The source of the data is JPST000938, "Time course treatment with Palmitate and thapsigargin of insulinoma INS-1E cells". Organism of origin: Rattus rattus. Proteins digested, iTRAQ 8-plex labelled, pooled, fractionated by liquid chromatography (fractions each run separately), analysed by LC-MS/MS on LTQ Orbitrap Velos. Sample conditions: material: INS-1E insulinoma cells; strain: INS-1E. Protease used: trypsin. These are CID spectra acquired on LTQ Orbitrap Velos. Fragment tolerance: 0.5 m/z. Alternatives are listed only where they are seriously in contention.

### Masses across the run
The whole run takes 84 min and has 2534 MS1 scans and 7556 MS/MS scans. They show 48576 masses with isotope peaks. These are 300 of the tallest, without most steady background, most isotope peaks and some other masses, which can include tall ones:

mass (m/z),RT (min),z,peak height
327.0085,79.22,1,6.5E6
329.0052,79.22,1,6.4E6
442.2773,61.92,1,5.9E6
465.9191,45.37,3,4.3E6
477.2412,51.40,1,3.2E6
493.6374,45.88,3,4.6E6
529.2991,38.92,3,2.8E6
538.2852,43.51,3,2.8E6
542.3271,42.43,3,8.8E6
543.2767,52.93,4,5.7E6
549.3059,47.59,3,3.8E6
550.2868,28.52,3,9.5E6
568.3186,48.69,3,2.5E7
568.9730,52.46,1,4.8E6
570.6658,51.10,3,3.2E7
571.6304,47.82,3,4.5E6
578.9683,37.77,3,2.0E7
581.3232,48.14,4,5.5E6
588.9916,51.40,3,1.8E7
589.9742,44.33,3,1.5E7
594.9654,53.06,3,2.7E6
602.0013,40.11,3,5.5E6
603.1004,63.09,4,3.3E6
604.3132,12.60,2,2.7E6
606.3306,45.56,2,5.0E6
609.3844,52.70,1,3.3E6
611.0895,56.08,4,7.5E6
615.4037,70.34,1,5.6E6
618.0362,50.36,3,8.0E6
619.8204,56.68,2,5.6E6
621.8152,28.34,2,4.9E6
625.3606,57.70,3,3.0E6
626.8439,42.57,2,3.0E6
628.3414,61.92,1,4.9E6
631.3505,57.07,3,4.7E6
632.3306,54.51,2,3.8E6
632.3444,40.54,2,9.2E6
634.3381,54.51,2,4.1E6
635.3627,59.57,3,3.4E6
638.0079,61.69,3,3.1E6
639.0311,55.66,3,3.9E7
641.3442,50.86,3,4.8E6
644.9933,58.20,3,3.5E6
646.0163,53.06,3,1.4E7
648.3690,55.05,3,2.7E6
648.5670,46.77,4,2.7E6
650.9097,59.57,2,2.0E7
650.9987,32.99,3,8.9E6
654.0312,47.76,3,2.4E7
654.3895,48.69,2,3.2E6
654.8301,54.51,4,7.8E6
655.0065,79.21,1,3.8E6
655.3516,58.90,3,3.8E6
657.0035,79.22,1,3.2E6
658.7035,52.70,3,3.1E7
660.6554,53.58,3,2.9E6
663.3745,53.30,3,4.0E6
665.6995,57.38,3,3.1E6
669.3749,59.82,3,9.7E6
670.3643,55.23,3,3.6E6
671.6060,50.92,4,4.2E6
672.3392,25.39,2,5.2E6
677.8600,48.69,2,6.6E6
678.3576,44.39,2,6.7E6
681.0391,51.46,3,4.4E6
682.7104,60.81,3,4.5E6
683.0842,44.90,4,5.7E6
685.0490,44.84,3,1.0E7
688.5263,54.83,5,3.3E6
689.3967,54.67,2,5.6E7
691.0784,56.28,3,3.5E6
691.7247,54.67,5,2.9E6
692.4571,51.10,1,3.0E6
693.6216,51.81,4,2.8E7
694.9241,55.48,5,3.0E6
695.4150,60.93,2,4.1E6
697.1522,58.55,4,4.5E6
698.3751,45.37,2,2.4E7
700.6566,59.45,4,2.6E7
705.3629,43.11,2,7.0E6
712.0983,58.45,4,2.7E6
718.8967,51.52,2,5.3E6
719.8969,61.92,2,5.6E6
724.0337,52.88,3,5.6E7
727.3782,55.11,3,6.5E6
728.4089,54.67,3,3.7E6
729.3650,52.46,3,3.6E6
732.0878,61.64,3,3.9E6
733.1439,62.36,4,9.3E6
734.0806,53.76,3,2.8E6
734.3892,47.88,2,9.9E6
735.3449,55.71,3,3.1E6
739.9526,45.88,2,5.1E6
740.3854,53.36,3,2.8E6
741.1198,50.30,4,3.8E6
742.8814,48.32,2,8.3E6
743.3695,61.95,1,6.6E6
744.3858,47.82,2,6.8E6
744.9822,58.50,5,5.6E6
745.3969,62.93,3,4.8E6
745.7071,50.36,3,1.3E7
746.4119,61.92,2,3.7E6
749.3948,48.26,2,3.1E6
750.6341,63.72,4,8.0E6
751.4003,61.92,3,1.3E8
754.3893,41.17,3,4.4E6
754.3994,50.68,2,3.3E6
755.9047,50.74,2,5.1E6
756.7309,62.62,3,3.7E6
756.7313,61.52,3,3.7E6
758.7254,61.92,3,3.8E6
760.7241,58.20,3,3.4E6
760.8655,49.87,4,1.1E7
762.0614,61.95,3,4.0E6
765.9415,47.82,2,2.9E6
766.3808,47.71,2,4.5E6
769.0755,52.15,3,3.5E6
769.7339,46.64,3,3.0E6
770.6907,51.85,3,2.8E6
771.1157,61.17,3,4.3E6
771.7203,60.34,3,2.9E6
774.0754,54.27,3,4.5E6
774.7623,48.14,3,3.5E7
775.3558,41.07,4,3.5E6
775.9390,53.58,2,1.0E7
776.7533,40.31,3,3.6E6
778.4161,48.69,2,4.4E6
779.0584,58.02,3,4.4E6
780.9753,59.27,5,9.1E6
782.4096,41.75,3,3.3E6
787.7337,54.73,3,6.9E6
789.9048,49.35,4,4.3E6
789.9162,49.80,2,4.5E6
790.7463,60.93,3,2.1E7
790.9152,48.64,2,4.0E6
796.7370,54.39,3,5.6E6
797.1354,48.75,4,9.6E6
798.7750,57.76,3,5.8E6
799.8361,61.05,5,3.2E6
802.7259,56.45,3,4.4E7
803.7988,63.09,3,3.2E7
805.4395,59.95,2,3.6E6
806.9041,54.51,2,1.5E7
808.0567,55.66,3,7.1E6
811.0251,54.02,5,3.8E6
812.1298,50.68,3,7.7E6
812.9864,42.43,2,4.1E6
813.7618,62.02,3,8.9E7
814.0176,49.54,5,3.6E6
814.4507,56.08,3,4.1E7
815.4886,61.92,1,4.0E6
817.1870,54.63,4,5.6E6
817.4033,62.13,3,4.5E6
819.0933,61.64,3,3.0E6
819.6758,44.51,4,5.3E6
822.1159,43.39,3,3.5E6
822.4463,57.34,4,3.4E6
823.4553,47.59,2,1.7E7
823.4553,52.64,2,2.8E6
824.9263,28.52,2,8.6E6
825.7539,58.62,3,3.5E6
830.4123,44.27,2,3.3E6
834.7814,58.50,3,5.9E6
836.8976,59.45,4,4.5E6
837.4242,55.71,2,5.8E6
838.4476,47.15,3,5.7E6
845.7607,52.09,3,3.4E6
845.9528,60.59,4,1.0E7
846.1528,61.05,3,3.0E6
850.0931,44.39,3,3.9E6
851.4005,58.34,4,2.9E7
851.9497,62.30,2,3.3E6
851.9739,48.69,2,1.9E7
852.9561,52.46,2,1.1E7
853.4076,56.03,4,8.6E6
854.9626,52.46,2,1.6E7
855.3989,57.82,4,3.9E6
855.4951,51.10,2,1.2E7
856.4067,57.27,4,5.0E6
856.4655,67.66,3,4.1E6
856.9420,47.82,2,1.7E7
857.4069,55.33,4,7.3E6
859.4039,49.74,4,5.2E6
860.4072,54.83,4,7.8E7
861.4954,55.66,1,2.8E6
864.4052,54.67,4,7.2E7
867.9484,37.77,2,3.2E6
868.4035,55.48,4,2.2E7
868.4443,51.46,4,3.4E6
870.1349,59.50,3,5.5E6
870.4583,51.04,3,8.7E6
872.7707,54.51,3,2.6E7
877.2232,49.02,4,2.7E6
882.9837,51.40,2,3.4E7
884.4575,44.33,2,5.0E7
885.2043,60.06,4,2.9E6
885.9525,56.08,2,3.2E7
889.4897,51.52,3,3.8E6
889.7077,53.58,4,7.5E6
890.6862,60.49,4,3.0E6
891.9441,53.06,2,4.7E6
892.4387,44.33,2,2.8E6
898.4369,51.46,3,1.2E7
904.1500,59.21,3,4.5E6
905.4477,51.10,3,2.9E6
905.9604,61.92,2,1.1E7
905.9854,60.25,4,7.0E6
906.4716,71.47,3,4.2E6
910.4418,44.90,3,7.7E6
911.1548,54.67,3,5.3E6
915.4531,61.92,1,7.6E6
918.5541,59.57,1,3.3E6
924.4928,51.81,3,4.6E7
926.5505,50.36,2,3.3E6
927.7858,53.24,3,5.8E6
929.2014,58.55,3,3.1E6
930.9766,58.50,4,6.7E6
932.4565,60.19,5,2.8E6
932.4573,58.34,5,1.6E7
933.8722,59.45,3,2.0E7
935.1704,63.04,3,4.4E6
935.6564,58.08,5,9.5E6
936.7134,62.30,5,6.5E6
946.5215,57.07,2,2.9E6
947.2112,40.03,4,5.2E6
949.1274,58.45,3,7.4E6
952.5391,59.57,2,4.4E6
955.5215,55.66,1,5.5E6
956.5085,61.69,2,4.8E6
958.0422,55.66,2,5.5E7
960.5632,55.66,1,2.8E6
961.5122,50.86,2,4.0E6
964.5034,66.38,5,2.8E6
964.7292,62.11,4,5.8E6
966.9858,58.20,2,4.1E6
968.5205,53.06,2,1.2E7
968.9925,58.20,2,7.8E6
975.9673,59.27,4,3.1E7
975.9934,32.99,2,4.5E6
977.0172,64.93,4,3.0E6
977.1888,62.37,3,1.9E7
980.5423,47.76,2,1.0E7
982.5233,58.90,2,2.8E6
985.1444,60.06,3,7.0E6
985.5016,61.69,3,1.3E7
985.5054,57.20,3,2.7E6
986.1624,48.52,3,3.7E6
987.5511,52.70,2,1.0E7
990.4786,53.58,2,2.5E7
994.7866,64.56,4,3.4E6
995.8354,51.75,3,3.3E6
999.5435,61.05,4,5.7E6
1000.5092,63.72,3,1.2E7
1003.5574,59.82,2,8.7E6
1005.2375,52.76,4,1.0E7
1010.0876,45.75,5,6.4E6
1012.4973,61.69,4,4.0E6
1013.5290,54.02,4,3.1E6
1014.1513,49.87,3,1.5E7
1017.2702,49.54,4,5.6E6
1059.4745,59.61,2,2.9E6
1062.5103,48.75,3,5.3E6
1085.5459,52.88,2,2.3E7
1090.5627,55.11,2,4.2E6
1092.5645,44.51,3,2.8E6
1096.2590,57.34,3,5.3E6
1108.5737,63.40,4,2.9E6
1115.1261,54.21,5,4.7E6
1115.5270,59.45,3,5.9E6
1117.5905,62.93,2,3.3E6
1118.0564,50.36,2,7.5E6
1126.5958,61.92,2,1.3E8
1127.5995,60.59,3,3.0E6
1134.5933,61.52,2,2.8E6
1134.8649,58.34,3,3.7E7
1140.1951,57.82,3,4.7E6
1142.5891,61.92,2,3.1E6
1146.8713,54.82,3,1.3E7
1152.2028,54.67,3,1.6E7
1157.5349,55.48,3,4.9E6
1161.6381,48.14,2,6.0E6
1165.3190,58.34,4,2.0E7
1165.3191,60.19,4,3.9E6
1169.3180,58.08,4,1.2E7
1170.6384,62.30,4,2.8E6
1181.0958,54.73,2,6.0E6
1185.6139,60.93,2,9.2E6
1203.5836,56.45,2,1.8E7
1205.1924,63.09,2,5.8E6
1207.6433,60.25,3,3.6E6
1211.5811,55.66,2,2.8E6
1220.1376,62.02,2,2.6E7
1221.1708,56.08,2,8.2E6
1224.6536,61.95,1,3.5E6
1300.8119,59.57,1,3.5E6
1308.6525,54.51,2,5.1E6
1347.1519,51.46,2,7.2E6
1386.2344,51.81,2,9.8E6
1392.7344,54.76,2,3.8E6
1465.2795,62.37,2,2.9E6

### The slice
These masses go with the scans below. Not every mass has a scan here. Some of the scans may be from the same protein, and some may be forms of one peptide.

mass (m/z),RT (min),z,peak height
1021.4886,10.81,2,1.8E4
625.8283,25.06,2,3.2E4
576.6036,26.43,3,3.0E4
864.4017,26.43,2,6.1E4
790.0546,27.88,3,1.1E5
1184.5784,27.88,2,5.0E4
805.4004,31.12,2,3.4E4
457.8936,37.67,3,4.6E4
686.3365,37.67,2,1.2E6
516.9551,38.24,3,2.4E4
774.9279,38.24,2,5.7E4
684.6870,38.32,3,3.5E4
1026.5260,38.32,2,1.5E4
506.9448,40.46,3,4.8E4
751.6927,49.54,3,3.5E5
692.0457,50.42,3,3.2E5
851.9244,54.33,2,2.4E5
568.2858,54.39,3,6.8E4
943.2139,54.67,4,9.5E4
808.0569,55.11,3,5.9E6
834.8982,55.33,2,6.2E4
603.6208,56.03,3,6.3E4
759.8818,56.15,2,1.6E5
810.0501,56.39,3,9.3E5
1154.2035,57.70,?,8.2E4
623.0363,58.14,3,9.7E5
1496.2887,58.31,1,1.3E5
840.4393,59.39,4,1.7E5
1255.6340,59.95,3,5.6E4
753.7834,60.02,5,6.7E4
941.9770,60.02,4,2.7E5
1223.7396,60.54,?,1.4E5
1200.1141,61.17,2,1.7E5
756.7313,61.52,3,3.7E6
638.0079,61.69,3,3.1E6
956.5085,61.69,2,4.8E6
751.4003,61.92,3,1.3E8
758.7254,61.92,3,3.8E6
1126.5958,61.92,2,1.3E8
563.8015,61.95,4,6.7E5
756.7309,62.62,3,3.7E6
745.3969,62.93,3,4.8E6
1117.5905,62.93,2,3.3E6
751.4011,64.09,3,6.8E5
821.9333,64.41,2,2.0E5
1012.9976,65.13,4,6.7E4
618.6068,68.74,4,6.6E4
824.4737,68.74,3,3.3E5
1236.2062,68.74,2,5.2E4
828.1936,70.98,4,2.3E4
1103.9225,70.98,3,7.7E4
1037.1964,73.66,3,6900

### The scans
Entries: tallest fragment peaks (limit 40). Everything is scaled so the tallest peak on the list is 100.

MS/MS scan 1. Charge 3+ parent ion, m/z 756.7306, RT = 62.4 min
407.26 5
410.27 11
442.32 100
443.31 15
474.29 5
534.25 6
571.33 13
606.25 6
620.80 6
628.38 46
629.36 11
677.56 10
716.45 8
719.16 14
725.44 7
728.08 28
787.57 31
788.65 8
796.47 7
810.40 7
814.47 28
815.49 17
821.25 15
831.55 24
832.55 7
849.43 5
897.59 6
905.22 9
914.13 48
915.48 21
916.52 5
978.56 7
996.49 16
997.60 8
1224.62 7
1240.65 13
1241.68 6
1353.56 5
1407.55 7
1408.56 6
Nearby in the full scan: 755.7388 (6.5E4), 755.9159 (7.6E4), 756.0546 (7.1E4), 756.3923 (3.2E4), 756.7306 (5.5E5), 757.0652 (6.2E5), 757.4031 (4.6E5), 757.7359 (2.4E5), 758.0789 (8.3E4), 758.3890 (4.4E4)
Interpretation: (itraq8)-VNP(ox)TVFFDITADGEPLGR
Estimated confidence: long shot
Explained peaks:
442.32: y4
443.31: y4 13C
571.33: y5
628.38: y6
629.36: y6 13C
677.56: b9++
719.16: b10-H2O++ or y13++
725.44: y7-H2O
728.08: b10++
796.47: y8-H2O
810.40: y15-H2O++
814.47: y8
815.49: y8 13C
821.25: b12++
831.55: b5
832.55: b5 13C
849.43: b13++
905.22: b14-H2O++
914.13: b14++
915.48: y9
916.52: y9 13C
978.56: b6
1240.65: b8
1241.68: b8 13C

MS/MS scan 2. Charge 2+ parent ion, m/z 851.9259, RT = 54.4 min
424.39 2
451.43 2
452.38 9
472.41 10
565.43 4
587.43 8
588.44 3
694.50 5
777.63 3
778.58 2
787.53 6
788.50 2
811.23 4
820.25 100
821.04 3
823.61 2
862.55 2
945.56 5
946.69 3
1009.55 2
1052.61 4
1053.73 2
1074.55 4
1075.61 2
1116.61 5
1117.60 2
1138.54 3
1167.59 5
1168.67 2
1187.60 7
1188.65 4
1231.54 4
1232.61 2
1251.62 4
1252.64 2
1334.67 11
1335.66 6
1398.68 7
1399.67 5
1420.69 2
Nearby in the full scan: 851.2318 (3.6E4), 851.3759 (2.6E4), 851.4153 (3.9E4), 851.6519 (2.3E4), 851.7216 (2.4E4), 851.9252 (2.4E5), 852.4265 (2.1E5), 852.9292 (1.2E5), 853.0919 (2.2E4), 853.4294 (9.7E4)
Interpretation: (itraq8)-FLEM(ox)C(cam)DDLLAR
Estimated confidence: near certain
Explained peaks:
424.39: a1
452.38: b1
472.41: y4
565.43: b2
587.43: y5
588.44: y5 13C
694.50: b3
823.61: b4-H2O
1009.55: y8
1116.61: b6
1117.60: b6 13C
1138.54: y9
1231.54: b7
1232.61: b7 13C
1251.62: y10
1252.64: y10 13C

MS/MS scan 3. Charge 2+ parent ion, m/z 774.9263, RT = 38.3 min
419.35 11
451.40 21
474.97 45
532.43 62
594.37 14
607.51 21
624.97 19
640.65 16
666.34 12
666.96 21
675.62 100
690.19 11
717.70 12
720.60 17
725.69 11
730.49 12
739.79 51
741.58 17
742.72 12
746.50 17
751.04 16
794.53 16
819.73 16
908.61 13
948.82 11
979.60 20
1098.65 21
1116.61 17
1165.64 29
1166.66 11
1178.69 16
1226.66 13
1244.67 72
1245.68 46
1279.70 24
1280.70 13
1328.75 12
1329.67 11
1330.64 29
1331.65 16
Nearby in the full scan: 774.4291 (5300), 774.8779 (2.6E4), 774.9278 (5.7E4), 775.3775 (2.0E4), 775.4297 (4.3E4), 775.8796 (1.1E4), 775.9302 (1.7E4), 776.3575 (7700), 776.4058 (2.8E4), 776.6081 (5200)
Interpretation: (ac)-GAVTDDEVIRK(itraq8)
Estimated confidence: near certain
Explained peaks:
451.40: y1
474.97: y5++
532.43: y6++
607.51: y2
640.65: y8++
690.19: y9++
720.60: y3
725.69: y10++
730.49: b7
819.73: y4
948.82: y5
1098.65: b10
1178.69: y7
1279.70: y8
1280.70: y8 13C

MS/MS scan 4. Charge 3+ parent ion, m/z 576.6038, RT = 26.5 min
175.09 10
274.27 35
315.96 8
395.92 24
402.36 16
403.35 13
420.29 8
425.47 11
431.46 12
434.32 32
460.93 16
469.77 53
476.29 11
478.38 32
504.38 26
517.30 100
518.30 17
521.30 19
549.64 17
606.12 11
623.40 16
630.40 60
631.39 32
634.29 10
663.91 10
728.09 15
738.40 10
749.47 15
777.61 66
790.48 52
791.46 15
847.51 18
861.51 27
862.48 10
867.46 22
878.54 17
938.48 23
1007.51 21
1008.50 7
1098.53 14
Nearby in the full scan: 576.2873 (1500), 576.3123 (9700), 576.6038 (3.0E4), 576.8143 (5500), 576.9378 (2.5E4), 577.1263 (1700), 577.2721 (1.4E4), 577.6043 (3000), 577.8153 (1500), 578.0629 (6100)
Interpretation: (itraq8)-GNM(ox)DEAC(cam)IDQVR
Estimated confidence: near certain
Explained peaks:
175.09: y1
274.27: y2
315.96: y5++
395.92: y6++
402.36: y3
431.46: y7++
434.32: b5++
460.93: b6-H2O++
469.77: b6++
476.29: b2
517.30: y4
518.30: y4 13C
623.40: b3
630.40: y5
631.39: y5 13C
663.91: b9++
728.09: b10++
738.40: b4
777.61: b11++
790.48: y6
791.46: y6 13C
861.51: y7
862.48: y7 13C
867.46: b5
938.48: b6
1098.53: b7

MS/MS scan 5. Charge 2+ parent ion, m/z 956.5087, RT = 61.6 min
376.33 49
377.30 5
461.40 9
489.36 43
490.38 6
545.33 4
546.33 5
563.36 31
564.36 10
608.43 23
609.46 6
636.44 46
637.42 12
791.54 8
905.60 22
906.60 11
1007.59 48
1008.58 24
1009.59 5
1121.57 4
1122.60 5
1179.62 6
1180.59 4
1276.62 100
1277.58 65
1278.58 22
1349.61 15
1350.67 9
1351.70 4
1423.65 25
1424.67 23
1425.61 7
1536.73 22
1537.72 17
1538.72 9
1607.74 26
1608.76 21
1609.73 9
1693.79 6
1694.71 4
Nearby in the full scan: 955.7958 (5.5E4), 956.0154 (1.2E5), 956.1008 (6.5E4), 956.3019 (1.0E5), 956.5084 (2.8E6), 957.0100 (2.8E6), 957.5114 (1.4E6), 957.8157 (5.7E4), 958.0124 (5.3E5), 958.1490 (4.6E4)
Interpretation: (itraq8)-ALFPGDSEIDQLFR
Estimated confidence: near certain
Explained peaks:
376.33: b1
377.30: b1 13C
461.40: a2
489.36: b2
490.38: b2 13C
545.33: y4-H2O
546.33: y4-NH3
563.36: y4
564.36: y4 13C
608.43: a3
636.44: b3
637.42: b3 13C
791.54: y6
905.60: b6
906.60: b6 13C
1007.59: y8
1008.58: y8 13C
1121.57: b8
1122.60: y9
1179.62: y10
1180.59: y10 13C
1276.62: y11
1277.58: y11 13C
1349.61: b10
1350.67: b10 13C
1423.65: y12
1424.67: y12 13C
1536.73: y13
1537.72: y13 13C

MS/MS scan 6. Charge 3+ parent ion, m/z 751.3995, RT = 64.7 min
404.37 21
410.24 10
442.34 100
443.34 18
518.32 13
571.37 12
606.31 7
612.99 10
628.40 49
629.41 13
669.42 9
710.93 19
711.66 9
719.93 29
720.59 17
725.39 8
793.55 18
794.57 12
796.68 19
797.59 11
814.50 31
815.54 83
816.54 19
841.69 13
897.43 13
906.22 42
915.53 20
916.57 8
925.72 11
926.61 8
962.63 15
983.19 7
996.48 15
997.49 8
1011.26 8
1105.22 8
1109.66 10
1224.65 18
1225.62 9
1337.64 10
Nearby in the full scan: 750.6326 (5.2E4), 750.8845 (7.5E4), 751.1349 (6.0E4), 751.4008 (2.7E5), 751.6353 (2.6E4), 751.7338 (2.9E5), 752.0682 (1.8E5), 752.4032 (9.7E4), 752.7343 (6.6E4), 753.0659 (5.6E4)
Interpretation: (itraq8)-VNPTVFFDITADGEPLGR
Estimated confidence: near certain
Explained peaks:
404.37: b1
442.34: y4
443.34: y4 13C
518.32: b2
571.37: y5
612.99: b8++
628.40: y6
629.41: y6 13C
669.42: b9++
725.39: y7-H2O
814.50: y8
815.54: b5
816.54: b5 13C
841.69: b13++
906.22: b14++
915.53: y9
916.57: y9 13C
962.63: b6
1011.26: b16++
1109.66: b7
1224.65: b8
1225.62: b8 13C

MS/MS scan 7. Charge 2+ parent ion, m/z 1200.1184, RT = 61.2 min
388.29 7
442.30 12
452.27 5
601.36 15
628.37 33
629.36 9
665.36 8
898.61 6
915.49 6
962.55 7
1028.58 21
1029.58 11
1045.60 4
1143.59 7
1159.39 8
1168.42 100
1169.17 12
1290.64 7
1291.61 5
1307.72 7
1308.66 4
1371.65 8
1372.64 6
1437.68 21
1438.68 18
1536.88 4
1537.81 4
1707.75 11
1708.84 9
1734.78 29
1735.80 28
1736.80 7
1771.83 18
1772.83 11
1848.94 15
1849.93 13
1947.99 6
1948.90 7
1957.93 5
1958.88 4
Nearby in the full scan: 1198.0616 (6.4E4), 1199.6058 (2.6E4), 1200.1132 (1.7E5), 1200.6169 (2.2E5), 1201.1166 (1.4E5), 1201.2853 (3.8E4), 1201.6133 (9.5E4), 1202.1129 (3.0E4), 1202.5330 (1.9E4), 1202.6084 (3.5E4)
Relative to scan 6, this peptide measures about 147.05 Da heavier. The peaks in common include scan 6's y4, y6 and y9. Shifted by that mass: that scan's b2 to 665.36 (b3 here), b5 to 962.55 (b6 here), b8 to 1371.65 (b9 here).
Interpretation: (itraq8)-M(ox)VNPTVFFDITADGEPLGR
Estimated confidence: near certain
Explained peaks:
442.30: y4
452.27: b1
628.37: y6
629.36: y6 13C
665.36: b3
915.49: y9
962.55: b6
1028.58: y10
1029.58: y10 13C
1143.59: y11
1290.64: y12
1291.61: y12 13C
1371.65: b9
1372.64: b9 13C
1437.68: y13
1438.68: y13 13C
1536.88: y14
1537.81: y14 13C
1734.78: y16
1735.80: y16 13C
1771.83: b13
1772.83: b13 13C
1848.94: y17
1849.93: y17 13C
1947.99: y18
1948.90: y18 13C
1957.93: b15
1958.88: b15 13C

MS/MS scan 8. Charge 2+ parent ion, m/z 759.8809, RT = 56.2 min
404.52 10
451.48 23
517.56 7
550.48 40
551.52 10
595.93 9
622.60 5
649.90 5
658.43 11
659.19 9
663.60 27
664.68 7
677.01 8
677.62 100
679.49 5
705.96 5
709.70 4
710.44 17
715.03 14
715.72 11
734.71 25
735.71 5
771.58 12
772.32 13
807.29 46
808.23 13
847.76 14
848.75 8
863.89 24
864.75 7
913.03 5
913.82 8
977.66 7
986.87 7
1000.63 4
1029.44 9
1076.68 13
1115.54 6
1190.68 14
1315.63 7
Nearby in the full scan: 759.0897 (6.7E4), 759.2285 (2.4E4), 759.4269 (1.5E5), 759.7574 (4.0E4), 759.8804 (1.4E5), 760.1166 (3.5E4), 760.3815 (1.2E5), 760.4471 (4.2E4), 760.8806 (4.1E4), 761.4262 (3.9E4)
Interpretation: (itraq8)-VLGC(cam)NEVNYF
Estimated confidence: very likely
Explained peaks:
404.52: b1
517.56: b2
734.71: b4
735.71: b4 13C
977.66: b6
1076.68: b7
1115.54: y9
1190.68: b8

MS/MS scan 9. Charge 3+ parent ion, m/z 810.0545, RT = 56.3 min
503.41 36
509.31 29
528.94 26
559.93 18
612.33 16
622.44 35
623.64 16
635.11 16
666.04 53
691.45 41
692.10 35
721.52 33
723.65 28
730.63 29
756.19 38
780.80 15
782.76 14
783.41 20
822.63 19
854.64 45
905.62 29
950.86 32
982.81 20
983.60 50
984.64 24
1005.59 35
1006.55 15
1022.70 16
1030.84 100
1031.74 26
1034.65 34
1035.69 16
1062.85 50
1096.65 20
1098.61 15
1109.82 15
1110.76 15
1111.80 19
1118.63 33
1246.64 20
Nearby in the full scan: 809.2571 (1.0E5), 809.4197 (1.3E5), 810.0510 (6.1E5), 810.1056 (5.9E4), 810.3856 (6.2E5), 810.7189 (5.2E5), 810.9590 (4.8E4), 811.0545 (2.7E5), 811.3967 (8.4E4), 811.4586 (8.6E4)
Interpretation: unknown

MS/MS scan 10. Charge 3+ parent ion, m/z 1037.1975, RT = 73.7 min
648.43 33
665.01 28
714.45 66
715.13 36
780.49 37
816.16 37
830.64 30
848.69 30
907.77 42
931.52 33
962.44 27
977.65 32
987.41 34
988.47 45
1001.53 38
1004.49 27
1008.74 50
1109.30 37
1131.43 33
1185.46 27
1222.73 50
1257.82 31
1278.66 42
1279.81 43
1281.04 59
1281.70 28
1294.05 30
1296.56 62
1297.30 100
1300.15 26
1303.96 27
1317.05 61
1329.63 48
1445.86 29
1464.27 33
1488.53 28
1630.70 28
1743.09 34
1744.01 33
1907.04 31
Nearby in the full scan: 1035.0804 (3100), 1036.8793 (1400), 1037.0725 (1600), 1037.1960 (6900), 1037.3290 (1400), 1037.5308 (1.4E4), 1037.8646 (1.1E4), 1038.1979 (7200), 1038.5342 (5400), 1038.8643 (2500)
Interpretation: (itraq8)-FSPYAFNGGTVLAIAGEDFSIVASDTR
Estimated confidence: very likely
Explained peaks:
648.43: y6
848.69: y8
907.77: b15++
1131.43: b7 or b19++
1281.04: b22++
1296.56: y12
1317.05: b23++
1329.63: y26++
1445.86: b11
1743.09: b14
1744.01: b14 13C

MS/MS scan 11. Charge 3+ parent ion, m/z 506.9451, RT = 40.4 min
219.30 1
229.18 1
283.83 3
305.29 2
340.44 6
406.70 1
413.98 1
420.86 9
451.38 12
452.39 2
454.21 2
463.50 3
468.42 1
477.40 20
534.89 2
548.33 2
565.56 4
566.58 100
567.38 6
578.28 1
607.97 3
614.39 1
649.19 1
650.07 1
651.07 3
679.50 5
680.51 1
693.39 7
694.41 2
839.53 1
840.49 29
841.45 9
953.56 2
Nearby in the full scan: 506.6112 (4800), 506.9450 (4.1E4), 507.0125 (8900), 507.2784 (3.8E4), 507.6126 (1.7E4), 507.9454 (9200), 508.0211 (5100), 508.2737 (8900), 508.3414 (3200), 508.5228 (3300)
Interpretation: (itraq8)-SADDFIDK(itraq8)
Estimated confidence: near certain
Explained peaks:
283.83: y2++
340.44: y3++
420.86: b5++
451.38: y1
452.39: y1 13C
463.50: b2
477.40: b6++
566.58: y2
567.38: y2 13C
679.50: y3
680.51: y3 13C
693.39: b4
694.41: b4 13C
840.49: b5
841.45: b5 13C
953.56: b6

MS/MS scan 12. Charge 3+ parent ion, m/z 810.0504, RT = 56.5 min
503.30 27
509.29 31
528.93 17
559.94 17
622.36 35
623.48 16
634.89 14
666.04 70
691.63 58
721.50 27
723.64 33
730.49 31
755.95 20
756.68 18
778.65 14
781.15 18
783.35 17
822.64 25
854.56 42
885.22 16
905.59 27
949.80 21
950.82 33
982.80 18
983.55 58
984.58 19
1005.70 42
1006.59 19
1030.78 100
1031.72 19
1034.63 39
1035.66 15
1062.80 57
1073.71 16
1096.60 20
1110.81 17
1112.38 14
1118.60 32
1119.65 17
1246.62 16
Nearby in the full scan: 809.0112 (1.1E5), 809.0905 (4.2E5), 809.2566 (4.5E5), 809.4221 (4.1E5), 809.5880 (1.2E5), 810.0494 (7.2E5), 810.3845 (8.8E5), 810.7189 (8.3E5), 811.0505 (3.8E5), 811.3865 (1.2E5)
Interpretation: no reliable match

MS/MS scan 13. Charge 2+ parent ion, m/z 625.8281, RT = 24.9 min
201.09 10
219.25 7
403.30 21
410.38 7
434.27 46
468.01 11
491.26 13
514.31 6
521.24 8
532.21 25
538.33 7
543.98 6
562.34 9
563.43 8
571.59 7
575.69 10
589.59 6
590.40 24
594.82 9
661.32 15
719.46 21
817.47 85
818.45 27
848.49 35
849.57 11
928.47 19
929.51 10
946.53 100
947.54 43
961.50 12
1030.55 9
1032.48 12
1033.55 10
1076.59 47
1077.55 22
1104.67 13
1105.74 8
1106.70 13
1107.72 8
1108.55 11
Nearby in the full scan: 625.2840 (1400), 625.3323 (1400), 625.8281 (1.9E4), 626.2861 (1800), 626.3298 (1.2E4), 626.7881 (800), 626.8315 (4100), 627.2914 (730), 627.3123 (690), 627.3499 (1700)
Interpretation: (itraq8)-EGVEEIDR
Estimated confidence: near certain
Explained peaks:
403.30: y3
434.27: b1
491.26: b2
514.31: y4-H2O
532.21: y4
562.34: a3
590.40: b3
661.32: y5
719.46: b4
817.47: y7
818.45: y7 13C
848.49: b5
849.57: b5 13C
961.50: b6
1076.59: b7
1077.55: b7 13C

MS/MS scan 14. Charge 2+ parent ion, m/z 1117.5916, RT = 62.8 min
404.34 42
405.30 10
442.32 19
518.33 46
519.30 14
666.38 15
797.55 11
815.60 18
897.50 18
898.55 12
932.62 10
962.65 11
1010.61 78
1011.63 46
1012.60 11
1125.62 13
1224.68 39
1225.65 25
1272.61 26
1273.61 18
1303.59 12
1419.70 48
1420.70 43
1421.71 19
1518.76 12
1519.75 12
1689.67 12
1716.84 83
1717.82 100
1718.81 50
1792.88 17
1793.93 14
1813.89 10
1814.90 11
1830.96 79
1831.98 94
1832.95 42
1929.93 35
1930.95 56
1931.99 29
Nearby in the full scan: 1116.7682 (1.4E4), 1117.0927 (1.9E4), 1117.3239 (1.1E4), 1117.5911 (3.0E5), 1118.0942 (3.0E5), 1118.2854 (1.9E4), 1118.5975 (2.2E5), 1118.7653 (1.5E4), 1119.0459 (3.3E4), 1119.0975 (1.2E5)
Interpretation: (itraq8)-VNPTVFFDIT(-h2o)ADGEPLGR
Estimated confidence: toss-up
Competing matches: (itraq8)-VNPTVFFDITAD(-h2o)GEPLGR [long shot]; (itraq8)-VNPTVFFDITADGE(-h2o)PLGR [long shot]
Explained peaks, assuming the first:
404.34: b1
405.30: b1 13C
442.32: y4
518.33: b2
519.30: b2 13C
797.55: b5-H2O
815.60: b5
897.50: y9
898.55: y9 13C
962.65: b6
1010.61: y10
1011.63: y10 13C
1125.62: y11
1224.68: b8
1225.65: b8 13C
1272.61: y12
1273.61: y12 13C
1419.70: y13
1420.70: y13 13C
1518.76: y14
1519.75: y14 13C
1716.84: y16
1717.82: y16 13C
1792.88: b14
1793.93: b14 13C
1813.89: y17-NH3
1814.90: y17-NH3 13C
1830.96: y17
1831.98: y17 13C

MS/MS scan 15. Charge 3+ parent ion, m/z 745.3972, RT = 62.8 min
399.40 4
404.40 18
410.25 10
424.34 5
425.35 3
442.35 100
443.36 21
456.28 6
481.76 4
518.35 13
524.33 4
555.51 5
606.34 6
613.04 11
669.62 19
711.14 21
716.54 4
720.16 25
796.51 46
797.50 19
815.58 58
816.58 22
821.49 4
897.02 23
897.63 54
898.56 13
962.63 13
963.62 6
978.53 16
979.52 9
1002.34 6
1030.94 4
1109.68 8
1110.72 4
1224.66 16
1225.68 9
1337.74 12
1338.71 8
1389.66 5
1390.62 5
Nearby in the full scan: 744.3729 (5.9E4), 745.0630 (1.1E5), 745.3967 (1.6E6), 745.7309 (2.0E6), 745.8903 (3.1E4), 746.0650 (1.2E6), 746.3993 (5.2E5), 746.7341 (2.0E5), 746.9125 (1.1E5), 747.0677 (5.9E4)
Relative to scan 6, the neutral mass is about 18.01 Da lighter. Shared peaks include that scan's b2, b5, b6, b7, b8, b8++, b9++ and y4. Moved by the same mass, divided by the ion's charge: that scan's b14++ to 897.02, b16++ to 1002.34, y8 to 796.51.
Interpretation: (itraq8)-VNPTVFFDITAD(-h2o)GEPLGR
Estimated confidence: toss-up
Competing matches: (itraq8)-VNPTVFFDITADGE(-h2o)PLGR [long shot]; (itraq8)-VNPTVFFDIT(-h2o)ADGEPLGR [long shot]
Explained peaks, assuming the first:
404.40: b1
424.34: y4-H2O
442.35: y4
443.36: y4 13C
518.35: b2
613.04: b8++
669.62: b9++
716.54: b4
720.16: b10++
796.51: y8
815.58: b5
816.58: b5 13C
897.02: b14++
962.63: b6
963.62: b6 13C
1002.34: b16++
1030.94: b17++
1109.68: b7
1110.72: b7 13C
1224.66: b8
1225.68: b8 13C
1337.74: b9
1338.71: b9 13C

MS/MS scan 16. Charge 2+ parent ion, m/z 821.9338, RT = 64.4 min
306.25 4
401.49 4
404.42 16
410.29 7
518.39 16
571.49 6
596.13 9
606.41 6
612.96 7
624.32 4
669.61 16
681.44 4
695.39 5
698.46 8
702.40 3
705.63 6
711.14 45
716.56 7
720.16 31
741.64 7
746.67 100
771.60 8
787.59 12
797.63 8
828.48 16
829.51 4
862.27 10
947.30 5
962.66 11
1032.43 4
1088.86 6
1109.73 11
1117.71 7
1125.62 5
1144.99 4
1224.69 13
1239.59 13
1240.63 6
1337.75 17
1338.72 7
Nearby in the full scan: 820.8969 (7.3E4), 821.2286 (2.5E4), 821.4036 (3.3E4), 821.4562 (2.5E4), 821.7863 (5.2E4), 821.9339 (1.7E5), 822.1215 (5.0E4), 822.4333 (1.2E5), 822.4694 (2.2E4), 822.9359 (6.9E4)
Compared with scan 6, this peptide measures about 609.32 Da lighter. Recurring here: scan 6's b1, b2, b6, b7 and b8. Moved by the same mass: that scan's y9 to 306.25 (y3 here).
Interpretation: (itraq8)-VNPTVFFDITAD
Estimated confidence: near certain
Explained peaks:
306.25: y3
404.42: b1
518.39: b2
681.44: y6
698.46: b4-H2O
716.56: b4
787.59: a5
797.63: b5-H2O
828.48: y7
829.51: y7 13C
962.66: b6
1109.73: b7
1125.62: y10
1224.69: b8
1239.59: y11
1240.63: y11 13C
1337.75: b9
1338.72: b9 13C

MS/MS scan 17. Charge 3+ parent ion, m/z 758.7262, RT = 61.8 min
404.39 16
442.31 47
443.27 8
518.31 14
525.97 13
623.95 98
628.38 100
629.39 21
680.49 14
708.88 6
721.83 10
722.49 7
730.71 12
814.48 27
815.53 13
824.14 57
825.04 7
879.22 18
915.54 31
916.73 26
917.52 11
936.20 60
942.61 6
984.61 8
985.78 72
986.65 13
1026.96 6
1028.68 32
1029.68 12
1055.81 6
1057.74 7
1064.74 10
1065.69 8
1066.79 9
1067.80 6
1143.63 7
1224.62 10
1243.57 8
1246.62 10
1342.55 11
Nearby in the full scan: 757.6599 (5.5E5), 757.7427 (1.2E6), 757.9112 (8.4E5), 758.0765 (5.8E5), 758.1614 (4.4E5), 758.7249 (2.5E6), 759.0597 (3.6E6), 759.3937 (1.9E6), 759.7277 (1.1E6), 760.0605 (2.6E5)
Interpretation: none found

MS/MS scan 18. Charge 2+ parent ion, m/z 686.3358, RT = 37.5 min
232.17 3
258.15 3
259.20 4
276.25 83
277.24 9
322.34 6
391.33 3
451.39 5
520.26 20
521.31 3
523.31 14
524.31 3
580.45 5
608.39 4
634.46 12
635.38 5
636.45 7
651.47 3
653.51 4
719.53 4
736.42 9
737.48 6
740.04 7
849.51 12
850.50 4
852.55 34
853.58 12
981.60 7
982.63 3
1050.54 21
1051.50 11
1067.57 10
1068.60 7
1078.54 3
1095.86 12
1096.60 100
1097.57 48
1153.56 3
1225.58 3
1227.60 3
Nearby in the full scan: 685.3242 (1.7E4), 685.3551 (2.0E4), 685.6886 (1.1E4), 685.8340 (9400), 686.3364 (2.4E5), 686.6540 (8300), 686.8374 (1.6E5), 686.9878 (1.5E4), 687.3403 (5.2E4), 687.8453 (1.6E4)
Interpretation: (itraq8)-W(diox)LTDEDTR
Estimated confidence: very likely
Explained peaks:
258.15: y2-H2O
259.20: y2-NH3
276.25: y2
391.33: y3
520.26: y4
521.31: y4 13C
523.31: b1
524.31: b1 13C
608.39: a2
636.45: b2
719.53: b3-H2O
736.42: y6
737.48: b3
849.51: y7
850.50: y7 13C
852.55: b4
853.58: b4 13C
981.60: b5
982.63: b5 13C
1078.54: b6-H2O
1096.60: b6
1097.57: b6 13C

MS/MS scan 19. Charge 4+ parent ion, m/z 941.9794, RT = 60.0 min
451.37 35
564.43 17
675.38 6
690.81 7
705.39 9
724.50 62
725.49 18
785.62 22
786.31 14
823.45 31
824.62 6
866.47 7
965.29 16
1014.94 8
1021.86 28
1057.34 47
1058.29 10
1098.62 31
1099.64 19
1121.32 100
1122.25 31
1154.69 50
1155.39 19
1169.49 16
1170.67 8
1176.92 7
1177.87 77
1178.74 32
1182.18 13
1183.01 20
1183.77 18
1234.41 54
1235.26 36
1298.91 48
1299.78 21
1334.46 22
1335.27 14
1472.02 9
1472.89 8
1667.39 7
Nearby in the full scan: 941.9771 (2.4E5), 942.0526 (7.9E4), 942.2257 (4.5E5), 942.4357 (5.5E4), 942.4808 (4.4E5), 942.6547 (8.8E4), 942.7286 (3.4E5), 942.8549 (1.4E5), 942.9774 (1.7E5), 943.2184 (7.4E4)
Interpretation: (itraq8)-GAEISEENSEGGLHVDLAQIIEAC(cam)DVC(cam)LK(itraq8)
Estimated confidence: near certain
Explained peaks:
451.37: y1
564.43: y2
675.38: b4
724.50: y3
725.49: y3 13C
823.45: y4
824.62: y4 13C
965.29: b16++
1021.86: b17++
1057.34: b18++
1098.62: y6
1099.64: y6 13C
1121.32: b19++
1169.49: y7
1170.67: y7 13C
1177.87: b20++
1234.41: b21++
1298.91: b22++
1334.46: b23++
1472.02: b25++

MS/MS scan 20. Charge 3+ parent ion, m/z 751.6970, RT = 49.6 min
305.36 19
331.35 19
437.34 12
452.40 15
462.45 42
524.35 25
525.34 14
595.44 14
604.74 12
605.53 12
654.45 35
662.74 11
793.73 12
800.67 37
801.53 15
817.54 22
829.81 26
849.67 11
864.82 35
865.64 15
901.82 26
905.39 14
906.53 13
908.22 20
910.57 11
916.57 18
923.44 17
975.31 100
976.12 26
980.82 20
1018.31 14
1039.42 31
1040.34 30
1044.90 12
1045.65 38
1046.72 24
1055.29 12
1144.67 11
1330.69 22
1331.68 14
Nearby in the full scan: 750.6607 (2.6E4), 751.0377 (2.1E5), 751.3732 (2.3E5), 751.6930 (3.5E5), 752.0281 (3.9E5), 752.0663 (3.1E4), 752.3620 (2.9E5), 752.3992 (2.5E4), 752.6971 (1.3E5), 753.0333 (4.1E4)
Interpretation: (itraq8)-FSDYVEVADAQDYDRR
Estimated confidence: near certain
Explained peaks:
305.36: y4++
331.35: y2
452.40: b1
462.45: y7++
604.74: y10++
654.45: b3
800.67: y13++
817.54: b4
901.82: y15++
916.57: b5
923.44: y7
1045.65: b6
1046.72: b6 13C
1144.67: b7
1330.69: b9
1331.68: b9 13C

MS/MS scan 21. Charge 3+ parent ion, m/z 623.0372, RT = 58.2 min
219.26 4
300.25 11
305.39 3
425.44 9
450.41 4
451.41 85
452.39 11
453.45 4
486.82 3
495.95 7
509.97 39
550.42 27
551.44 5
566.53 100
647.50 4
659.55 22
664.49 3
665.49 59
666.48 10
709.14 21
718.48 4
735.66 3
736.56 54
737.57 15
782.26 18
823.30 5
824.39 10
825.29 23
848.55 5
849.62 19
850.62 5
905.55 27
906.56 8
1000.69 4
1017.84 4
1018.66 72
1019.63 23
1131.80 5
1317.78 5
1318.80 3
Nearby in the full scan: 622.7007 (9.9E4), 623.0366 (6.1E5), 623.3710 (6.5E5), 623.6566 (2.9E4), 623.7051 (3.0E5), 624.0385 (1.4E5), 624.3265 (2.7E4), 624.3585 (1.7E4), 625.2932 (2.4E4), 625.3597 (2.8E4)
Interpretation: (itraq8)-SLDLDGIIADVK(itraq8)
Estimated confidence: near certain
Explained peaks:
425.44: y5++
451.41: y1
452.39: y1 13C
509.97: b7++
550.42: y2
551.44: y2 13C
566.53: b8++
647.50: y3-H2O
659.55: b10++
665.49: y3
666.48: y3 13C
709.14: b11++
718.48: y4-H2O
736.56: y4
737.57: y4 13C
848.55: b5
849.62: y5
850.62: y5 13C
905.55: b6
906.56: b6 13C
1000.69: b7-H2O
1018.66: b7
1131.80: b8
1317.78: b10
1318.80: b10 13C

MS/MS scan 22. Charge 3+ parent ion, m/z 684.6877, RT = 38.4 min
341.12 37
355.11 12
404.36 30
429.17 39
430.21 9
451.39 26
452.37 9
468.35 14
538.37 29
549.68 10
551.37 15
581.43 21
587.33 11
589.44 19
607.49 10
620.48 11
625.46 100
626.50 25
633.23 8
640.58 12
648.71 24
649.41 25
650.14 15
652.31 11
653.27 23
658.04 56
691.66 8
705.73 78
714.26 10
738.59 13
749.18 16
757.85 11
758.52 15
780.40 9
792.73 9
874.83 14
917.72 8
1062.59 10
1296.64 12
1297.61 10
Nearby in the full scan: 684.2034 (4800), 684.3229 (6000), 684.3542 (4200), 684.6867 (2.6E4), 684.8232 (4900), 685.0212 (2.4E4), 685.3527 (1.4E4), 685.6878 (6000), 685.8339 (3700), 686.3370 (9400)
Interpretation: (itraq8)-YIC(cam)DNQDTISSK(itraq8)
Estimated confidence: near certain
Explained peaks:
451.39: y1
452.37: y1 13C
468.35: b1
538.37: y2
549.68: b6++
581.43: b2
607.49: b7++ or y3-H2O
625.46: y3
626.50: y3 13C
658.04: b8++
705.73: b9-H2O++
714.26: b9++
738.59: y4
757.85: b10++
1296.64: b8-H2O
1297.61: b8-H2O 13C

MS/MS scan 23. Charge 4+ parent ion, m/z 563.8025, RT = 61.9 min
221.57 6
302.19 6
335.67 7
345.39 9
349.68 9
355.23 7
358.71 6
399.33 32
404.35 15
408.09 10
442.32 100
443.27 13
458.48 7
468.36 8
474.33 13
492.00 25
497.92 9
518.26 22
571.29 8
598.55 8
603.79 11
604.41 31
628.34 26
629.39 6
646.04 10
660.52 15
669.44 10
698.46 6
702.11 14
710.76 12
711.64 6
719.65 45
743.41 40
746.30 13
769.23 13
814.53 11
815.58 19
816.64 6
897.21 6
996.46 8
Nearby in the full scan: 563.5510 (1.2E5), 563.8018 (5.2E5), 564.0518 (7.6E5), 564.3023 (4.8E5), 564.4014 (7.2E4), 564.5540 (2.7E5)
Same neutral mass as scan 6, at another charge, but 3 min earlier. Shared peaks include scan 6's b1, b2, b5, b9++, y4, y5, y6 and y8.
Interpretation: (itraq8)-VNPTVFFDITADGEPLGR
Estimated confidence: near certain
Explained peaks:
221.57: y4++
345.39: y3
404.35: b1
442.32: y4
443.27: y4 13C
458.48: y9++
518.26: b2
571.29: y5
628.34: y6
629.39: y6 13C
646.04: y12++
660.52: b9-H2O++
669.44: b9++
698.46: b4-H2O
719.65: y13++
743.41: y7
769.23: y14++
814.53: y8
815.58: b5
816.64: b5 13C
897.21: b14-H2O++

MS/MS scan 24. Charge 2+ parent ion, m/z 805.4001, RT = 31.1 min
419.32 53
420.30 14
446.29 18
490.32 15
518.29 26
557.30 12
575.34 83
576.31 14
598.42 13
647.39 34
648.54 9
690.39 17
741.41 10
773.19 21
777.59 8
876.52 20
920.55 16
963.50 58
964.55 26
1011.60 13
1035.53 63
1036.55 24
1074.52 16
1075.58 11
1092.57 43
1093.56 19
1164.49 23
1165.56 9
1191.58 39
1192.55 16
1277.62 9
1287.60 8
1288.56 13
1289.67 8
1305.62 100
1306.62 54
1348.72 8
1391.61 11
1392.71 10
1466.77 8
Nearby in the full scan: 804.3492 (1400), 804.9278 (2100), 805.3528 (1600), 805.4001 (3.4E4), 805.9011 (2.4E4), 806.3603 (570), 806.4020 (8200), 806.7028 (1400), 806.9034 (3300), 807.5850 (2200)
Interpretation: (itraq8)-NVESGEDELASR
Estimated confidence: near certain
Explained peaks:
419.32: b1
420.30: b1 13C
446.29: y4
490.32: a2
518.29: b2
557.30: y5-H2O
575.34: y5
576.31: y5 13C
647.39: b3
648.54: b3 13C
690.39: y6
876.52: y8
920.55: b6
963.50: y9
964.55: y9 13C
1035.53: b7
1036.55: b7 13C
1074.52: y10-H2O
1075.58: y10-H2O 13C
1092.57: y10
1093.56: y10 13C
1164.49: b8
1165.56: b8 13C
1191.58: y11
1192.55: y11 13C
1277.62: b9
1348.72: b10

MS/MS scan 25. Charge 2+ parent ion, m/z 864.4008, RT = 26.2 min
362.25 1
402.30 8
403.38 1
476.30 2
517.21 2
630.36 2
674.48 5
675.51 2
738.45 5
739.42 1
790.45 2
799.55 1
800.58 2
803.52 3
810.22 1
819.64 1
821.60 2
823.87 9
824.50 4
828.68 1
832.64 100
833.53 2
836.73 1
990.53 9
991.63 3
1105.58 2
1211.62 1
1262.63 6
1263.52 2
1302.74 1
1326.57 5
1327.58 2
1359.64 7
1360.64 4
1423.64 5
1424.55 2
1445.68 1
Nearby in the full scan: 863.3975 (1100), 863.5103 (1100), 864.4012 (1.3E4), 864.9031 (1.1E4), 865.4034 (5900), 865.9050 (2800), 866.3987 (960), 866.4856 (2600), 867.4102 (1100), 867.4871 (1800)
The same neutral mass as scan 4, at another charge and at about the same time. The peaks in common include that scan's b2, b4, y3 and y5.
Interpretation: (itraq8)-GNM(ox)DEAC(cam)IDQVR
Estimated confidence: near certain
Explained peaks:
362.25: b1
402.30: y3
403.38: y3 13C
476.30: b2
630.36: y5
738.45: b4
739.42: b4 13C
990.53: y8
991.63: y8 13C
1326.57: b9
1327.58: b9 13C

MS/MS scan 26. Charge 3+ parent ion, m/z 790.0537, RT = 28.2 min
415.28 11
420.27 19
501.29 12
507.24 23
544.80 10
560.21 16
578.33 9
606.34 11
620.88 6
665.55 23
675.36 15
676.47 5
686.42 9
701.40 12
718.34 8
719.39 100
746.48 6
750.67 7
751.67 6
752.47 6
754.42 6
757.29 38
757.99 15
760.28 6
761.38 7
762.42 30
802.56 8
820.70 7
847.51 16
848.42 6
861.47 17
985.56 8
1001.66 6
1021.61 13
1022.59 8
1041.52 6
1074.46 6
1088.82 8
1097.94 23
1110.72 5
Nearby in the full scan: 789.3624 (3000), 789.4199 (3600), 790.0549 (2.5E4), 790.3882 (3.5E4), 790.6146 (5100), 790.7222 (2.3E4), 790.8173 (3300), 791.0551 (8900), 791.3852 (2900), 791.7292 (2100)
Interpretation: (itraq8)-TAEPVQASSTASSGNSDDAIR
Estimated confidence: very likely
Explained peaks:
606.34: b3
665.55: b11-H2O++
718.34: b12++
719.39: y15++
802.56: b5
847.51: y8
848.42: y8 13C
1001.66: b7
1021.61: y10
1022.59: y10 13C
1097.94: b20++

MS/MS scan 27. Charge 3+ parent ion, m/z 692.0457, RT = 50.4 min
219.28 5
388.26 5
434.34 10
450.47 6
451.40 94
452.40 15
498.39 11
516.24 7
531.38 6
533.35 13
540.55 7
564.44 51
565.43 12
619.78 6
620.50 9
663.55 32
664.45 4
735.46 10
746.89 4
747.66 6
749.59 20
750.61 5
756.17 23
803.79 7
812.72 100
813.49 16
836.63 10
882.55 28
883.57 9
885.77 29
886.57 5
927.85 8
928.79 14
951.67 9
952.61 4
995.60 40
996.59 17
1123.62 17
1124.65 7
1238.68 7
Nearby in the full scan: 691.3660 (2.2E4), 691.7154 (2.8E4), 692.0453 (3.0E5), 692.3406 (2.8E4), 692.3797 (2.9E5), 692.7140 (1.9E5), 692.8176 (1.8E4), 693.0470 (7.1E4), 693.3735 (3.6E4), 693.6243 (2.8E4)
Interpretation: (itraq8)-EVSDFIQDSGQIK(itraq8)
Estimated confidence: near certain
Explained peaks:
434.34: b1
451.40: y1
452.40: y1 13C
498.39: b6++
531.38: y7-H2O++
533.35: b2
540.55: y7++
564.44: y2
565.43: y2 13C
619.78: b8++
620.50: b3
663.55: b9++
735.46: b4
746.89: b11-H2O++
749.59: y4
750.61: y4 13C
756.17: b11++
812.72: b12++
836.63: y5
882.55: b5
883.57: b5 13C
951.67: y6
952.61: y6 13C
995.60: b6
996.59: b6 13C
1123.62: b7
1124.65: b7 13C
1238.68: b8

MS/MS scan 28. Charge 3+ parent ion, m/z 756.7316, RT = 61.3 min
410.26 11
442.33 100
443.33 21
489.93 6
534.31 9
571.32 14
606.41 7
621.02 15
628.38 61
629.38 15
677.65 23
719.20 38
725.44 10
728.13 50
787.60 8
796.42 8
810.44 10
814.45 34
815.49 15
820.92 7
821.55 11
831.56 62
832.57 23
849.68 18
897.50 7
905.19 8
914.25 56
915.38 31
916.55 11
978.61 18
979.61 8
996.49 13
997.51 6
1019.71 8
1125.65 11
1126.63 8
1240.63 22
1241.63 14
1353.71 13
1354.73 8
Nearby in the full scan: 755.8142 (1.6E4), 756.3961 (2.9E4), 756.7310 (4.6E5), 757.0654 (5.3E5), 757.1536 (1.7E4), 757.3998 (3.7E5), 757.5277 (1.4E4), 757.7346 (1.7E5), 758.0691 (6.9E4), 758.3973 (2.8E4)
Compared with scan 23, the neutral mass is about 15.99 Da heavier. The peaks in common include that scan's y4, y5, y6 and y8. Shifted by that mass, divided by the ion's charge: scan 23's b5 to 831.56, b9++ to 677.65.
Interpretation: (itraq8)-VNP(ox)TVFFDITADGEPLGR
Estimated confidence: toss-up
Explained peaks:
442.33: y4
443.33: y4 13C
489.93: b6++
571.32: y5
621.02: b8++
628.38: y6
629.38: y6 13C
677.65: b9++
719.20: y13++ or b10-H2O++
725.44: y7-H2O
728.13: b10++
796.42: y8-H2O
810.44: y15-H2O++
814.45: y8
815.49: y8 13C
820.92: b12++
831.56: b5
832.57: b5 13C
849.68: b13++
897.50: y9-H2O
905.19: b14-H2O++
914.25: b14++
978.61: b6
979.61: b6 13C
1125.65: b7
1126.63: b7 13C
1240.63: b8
1241.63: b8 13C
1353.71: b9
1354.73: b9 13C

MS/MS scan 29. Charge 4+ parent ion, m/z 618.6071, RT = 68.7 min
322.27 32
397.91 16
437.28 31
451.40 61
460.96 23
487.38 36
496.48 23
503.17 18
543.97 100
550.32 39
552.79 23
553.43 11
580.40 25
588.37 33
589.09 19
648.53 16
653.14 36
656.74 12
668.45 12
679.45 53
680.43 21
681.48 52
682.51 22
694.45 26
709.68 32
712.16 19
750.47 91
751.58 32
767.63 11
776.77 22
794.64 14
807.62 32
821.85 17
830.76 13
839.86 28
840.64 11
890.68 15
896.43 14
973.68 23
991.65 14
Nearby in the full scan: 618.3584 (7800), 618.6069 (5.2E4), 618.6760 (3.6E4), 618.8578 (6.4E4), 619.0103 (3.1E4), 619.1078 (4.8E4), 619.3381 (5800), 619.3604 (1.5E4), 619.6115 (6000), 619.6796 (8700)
Interpretation: (itraq8)-LLYLLESTDDPIITEK(itraq8)
Estimated confidence: near certain
Explained peaks:
397.91: y4++
451.40: y1
503.17: y6++
580.40: y2
681.48: y3
682.51: y3 13C
694.45: b3
712.16: y10++
767.63: y11-H2O++
776.77: y11++
794.64: y4
807.62: b4
830.76: b12-H2O++
839.86: b12++
890.68: y5-NH3

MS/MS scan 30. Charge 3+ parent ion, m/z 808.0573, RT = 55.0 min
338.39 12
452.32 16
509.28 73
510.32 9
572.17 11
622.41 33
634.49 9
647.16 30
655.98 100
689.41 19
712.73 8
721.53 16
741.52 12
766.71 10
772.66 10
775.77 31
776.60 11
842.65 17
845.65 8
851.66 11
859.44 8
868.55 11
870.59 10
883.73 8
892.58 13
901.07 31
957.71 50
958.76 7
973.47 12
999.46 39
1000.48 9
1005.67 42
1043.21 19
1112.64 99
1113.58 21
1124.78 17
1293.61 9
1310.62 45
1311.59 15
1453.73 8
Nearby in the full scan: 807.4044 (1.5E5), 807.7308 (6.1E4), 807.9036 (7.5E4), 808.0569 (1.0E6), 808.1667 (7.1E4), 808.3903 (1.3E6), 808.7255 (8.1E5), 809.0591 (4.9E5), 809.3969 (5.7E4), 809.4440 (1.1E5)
Interpretation: no peptide assigned

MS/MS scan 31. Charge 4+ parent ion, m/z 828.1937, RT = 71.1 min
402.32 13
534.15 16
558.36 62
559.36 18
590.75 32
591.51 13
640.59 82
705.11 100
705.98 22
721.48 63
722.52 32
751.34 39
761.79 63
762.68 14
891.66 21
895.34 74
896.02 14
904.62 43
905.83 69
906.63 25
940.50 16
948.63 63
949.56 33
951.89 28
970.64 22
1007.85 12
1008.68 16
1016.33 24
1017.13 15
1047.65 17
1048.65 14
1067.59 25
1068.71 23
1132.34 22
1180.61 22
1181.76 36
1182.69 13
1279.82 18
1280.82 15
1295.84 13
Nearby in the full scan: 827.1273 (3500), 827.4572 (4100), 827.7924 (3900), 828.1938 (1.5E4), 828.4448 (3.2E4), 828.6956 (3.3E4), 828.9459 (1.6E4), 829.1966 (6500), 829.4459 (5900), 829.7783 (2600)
Interpretation: (itraq8)-LM(ox)EPIYLVEIQC(cam)PEQVVGGIYGVLNR
Estimated confidence: near certain
Explained peaks:
402.32: y3
558.36: y5
559.36: y5 13C
640.59: b8++
705.11: b9++
721.48: y6
722.52: y6 13C
751.34: y14++
891.66: y8
895.34: y16++
904.62: b5
948.63: y9
949.56: y9 13C
951.89: y17++
1016.33: y18++
1047.65: y10
1067.59: b6
1132.34: b16++
1180.61: b7
1181.76: b17++
1279.82: b8
1280.82: b8 13C

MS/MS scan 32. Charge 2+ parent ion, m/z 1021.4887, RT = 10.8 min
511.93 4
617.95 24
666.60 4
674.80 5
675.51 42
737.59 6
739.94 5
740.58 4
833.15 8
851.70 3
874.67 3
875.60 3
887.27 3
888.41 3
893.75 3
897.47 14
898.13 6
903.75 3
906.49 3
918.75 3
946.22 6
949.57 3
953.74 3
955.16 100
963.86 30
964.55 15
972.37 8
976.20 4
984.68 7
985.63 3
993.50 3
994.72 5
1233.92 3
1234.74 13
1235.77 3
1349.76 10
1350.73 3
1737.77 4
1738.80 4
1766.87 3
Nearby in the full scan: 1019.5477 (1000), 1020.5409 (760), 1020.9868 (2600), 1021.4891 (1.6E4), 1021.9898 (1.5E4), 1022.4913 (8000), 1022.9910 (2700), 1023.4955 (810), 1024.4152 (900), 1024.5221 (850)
Interpretation: (itraq8)-K(itraq8)REPDDEGEEDD
Estimated confidence: near certain
Explained peaks:
675.51: b6++
737.59: b1
739.94: b7++
833.15: b9++
893.75: b2
897.47: b10++
955.16: b11++
994.72: a3
1234.74: b5
1235.77: b5 13C
1349.76: b6
1350.73: b6 13C

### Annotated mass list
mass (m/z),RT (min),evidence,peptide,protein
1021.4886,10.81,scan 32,(itraq8)-K(itraq8)REPDDEGEEDD,Anp32a (or a close relative)
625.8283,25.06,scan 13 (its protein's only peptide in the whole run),(itraq8)-EGVEEIDR,Prpf38b (rests on one peptide)
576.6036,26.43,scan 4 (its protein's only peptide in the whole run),(itraq8)-GNM(ox)DEAC(cam)IDQVR,Knop1 (rests on one peptide)
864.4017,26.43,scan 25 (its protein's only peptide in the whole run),(itraq8)-GNM(ox)DEAC(cam)IDQVR,Knop1 (rests on one peptide)
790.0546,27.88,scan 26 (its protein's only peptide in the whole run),(itraq8)-TAEPVQASSTASSGNSDDAIR,Cux1 (rests on one peptide)
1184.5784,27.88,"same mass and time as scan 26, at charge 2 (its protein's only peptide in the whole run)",(itraq8)-TAEPVQASSTASSGNSDDAIR,Cux1 (rests on one peptide)
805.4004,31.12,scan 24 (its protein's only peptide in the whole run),(itraq8)-NVESGEDELASR,Pgam5 (rests on one peptide)
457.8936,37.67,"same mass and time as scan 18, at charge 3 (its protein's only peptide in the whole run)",(itraq8)-W(diox)LTDEDTR,Os9 (rests on one peptide)
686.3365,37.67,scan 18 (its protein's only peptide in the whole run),(itraq8)-W(diox)LTDEDTR,Os9 (rests on one peptide)
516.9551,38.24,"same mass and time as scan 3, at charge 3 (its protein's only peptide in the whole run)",(ac)-GAVTDDEVIRK(itraq8),Thoc7 (rests on one peptide)
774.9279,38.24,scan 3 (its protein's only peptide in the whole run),(ac)-GAVTDDEVIRK(itraq8),Thoc7 (rests on one peptide)
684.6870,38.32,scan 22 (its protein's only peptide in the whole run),(itraq8)-YIC(cam)DNQDTISSK(itraq8),"ALB of Bos taurus, a contaminant (rests on one peptide)"
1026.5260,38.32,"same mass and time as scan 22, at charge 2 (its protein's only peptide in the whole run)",(itraq8)-YIC(cam)DNQDTISSK(itraq8),"ALB of Bos taurus, a contaminant (rests on one peptide)"
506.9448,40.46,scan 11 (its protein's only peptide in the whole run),(itraq8)-SADDFIDK(itraq8),Nckap1 (rests on one peptide)
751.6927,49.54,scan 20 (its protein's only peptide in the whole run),(itraq8)-FSDYVEVADAQDYDRR,Phactr1 (rests on one peptide)
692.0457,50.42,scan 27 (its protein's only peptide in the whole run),(itraq8)-EVSDFIQDSGQIK(itraq8),Spag7 (rests on one peptide)
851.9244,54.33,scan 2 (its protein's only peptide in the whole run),(itraq8)-FLEM(ox)C(cam)DDLLAR,Hspa4 (rests on one peptide)
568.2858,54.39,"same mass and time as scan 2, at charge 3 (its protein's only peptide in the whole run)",(itraq8)-FLEM(ox)C(cam)DDLLAR,Hspa4 (rests on one peptide)
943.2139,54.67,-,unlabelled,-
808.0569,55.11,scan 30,unlabelled,-
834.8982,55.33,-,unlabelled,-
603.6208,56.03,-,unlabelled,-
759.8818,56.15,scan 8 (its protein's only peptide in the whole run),(itraq8)-VLGC(cam)NEVNYF,Adenosine deaminase-like (A0ABK0M726) (rests on one peptide)
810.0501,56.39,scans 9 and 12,unlabelled,-
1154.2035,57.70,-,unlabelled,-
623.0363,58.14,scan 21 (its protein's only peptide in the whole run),(itraq8)-SLDLDGIIADVK(itraq8),Krt7 (or a close relative) (rests on one peptide)
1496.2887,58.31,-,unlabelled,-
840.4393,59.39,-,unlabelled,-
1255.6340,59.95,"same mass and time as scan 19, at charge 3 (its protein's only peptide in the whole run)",(itraq8)-GAEISEENSEGGLHVDLAQIIEAC(cam)DVC(cam)LK(itraq8),Eif3m (rests on one peptide)
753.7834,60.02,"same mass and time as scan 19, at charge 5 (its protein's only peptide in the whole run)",(itraq8)-GAEISEENSEGGLHVDLAQIIEAC(cam)DVC(cam)LK(itraq8),Eif3m (rests on one peptide)
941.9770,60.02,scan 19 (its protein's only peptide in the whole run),(itraq8)-GAEISEENSEGGLHVDLAQIIEAC(cam)DVC(cam)LK(itraq8),Eif3m (rests on one peptide)
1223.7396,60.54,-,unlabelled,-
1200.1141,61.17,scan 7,(itraq8)-M(ox)VNPTVFFDITADGEPLGR,Ppia
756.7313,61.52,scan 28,(itraq8)-VNP(ox)TVFFDITADGEPLGR (uncertain),"Ppia, if the peptide is right"
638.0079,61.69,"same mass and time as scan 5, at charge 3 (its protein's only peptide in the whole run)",(itraq8)-ALFPGDSEIDQLFR,Cdk2 (rests on one peptide)
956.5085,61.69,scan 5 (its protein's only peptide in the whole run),(itraq8)-ALFPGDSEIDQLFR,Cdk2 (rests on one peptide)
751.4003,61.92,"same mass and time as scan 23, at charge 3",(itraq8)-VNPTVFFDITADGEPLGR,Ppia
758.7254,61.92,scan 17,unlabelled,-
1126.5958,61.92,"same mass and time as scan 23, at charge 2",(itraq8)-VNPTVFFDITADGEPLGR,Ppia
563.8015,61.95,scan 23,(itraq8)-VNPTVFFDITADGEPLGR,Ppia
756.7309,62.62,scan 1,(itraq8)-VNP(ox)TVFFDITADGEPLGR (only a guess),"Ppia, if the peptide is right"
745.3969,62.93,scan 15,(itraq8)-VNPTVFFDITAD(-h2o)GEPLGR (site uncertain),Ppia
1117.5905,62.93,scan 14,(itraq8)-VNPTVFFDIT(-h2o)ADGEPLGR (site uncertain),Ppia
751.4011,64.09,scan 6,(itraq8)-VNPTVFFDITADGEPLGR,Ppia
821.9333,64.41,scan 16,(itraq8)-VNPTVFFDITAD,Ppia
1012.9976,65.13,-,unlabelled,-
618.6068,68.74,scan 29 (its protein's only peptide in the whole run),(itraq8)-LLYLLESTDDPIITEK(itraq8),Armc10 (rests on one peptide)
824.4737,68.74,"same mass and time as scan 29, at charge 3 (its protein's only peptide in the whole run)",(itraq8)-LLYLLESTDDPIITEK(itraq8),Armc10 (rests on one peptide)
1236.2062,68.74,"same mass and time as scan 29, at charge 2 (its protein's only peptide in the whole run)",(itraq8)-LLYLLESTDDPIITEK(itraq8),Armc10 (rests on one peptide)
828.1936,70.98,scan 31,(itraq8)-LM(ox)EPIYLVEIQC(cam)PEQVVGGIYGVLNR,Eef2
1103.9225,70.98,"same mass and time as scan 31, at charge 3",(itraq8)-LM(ox)EPIYLVEIQC(cam)PEQVVGGIYGVLNR,Eef2
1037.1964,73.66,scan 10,(itraq8)-FSPYAFNGGTVLAIAGEDFSIVASDTR,Psmb1

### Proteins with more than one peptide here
- Scans 6, 7, 14, 15, 16 and 23: 3 peptides of Peptidyl-prolyl cis-trans isomerase A (Ppia, P10111, Rattus norvegicus). These scans cover residues 1-19 of its 164 residues. Scans 1 and 28 may belong here too.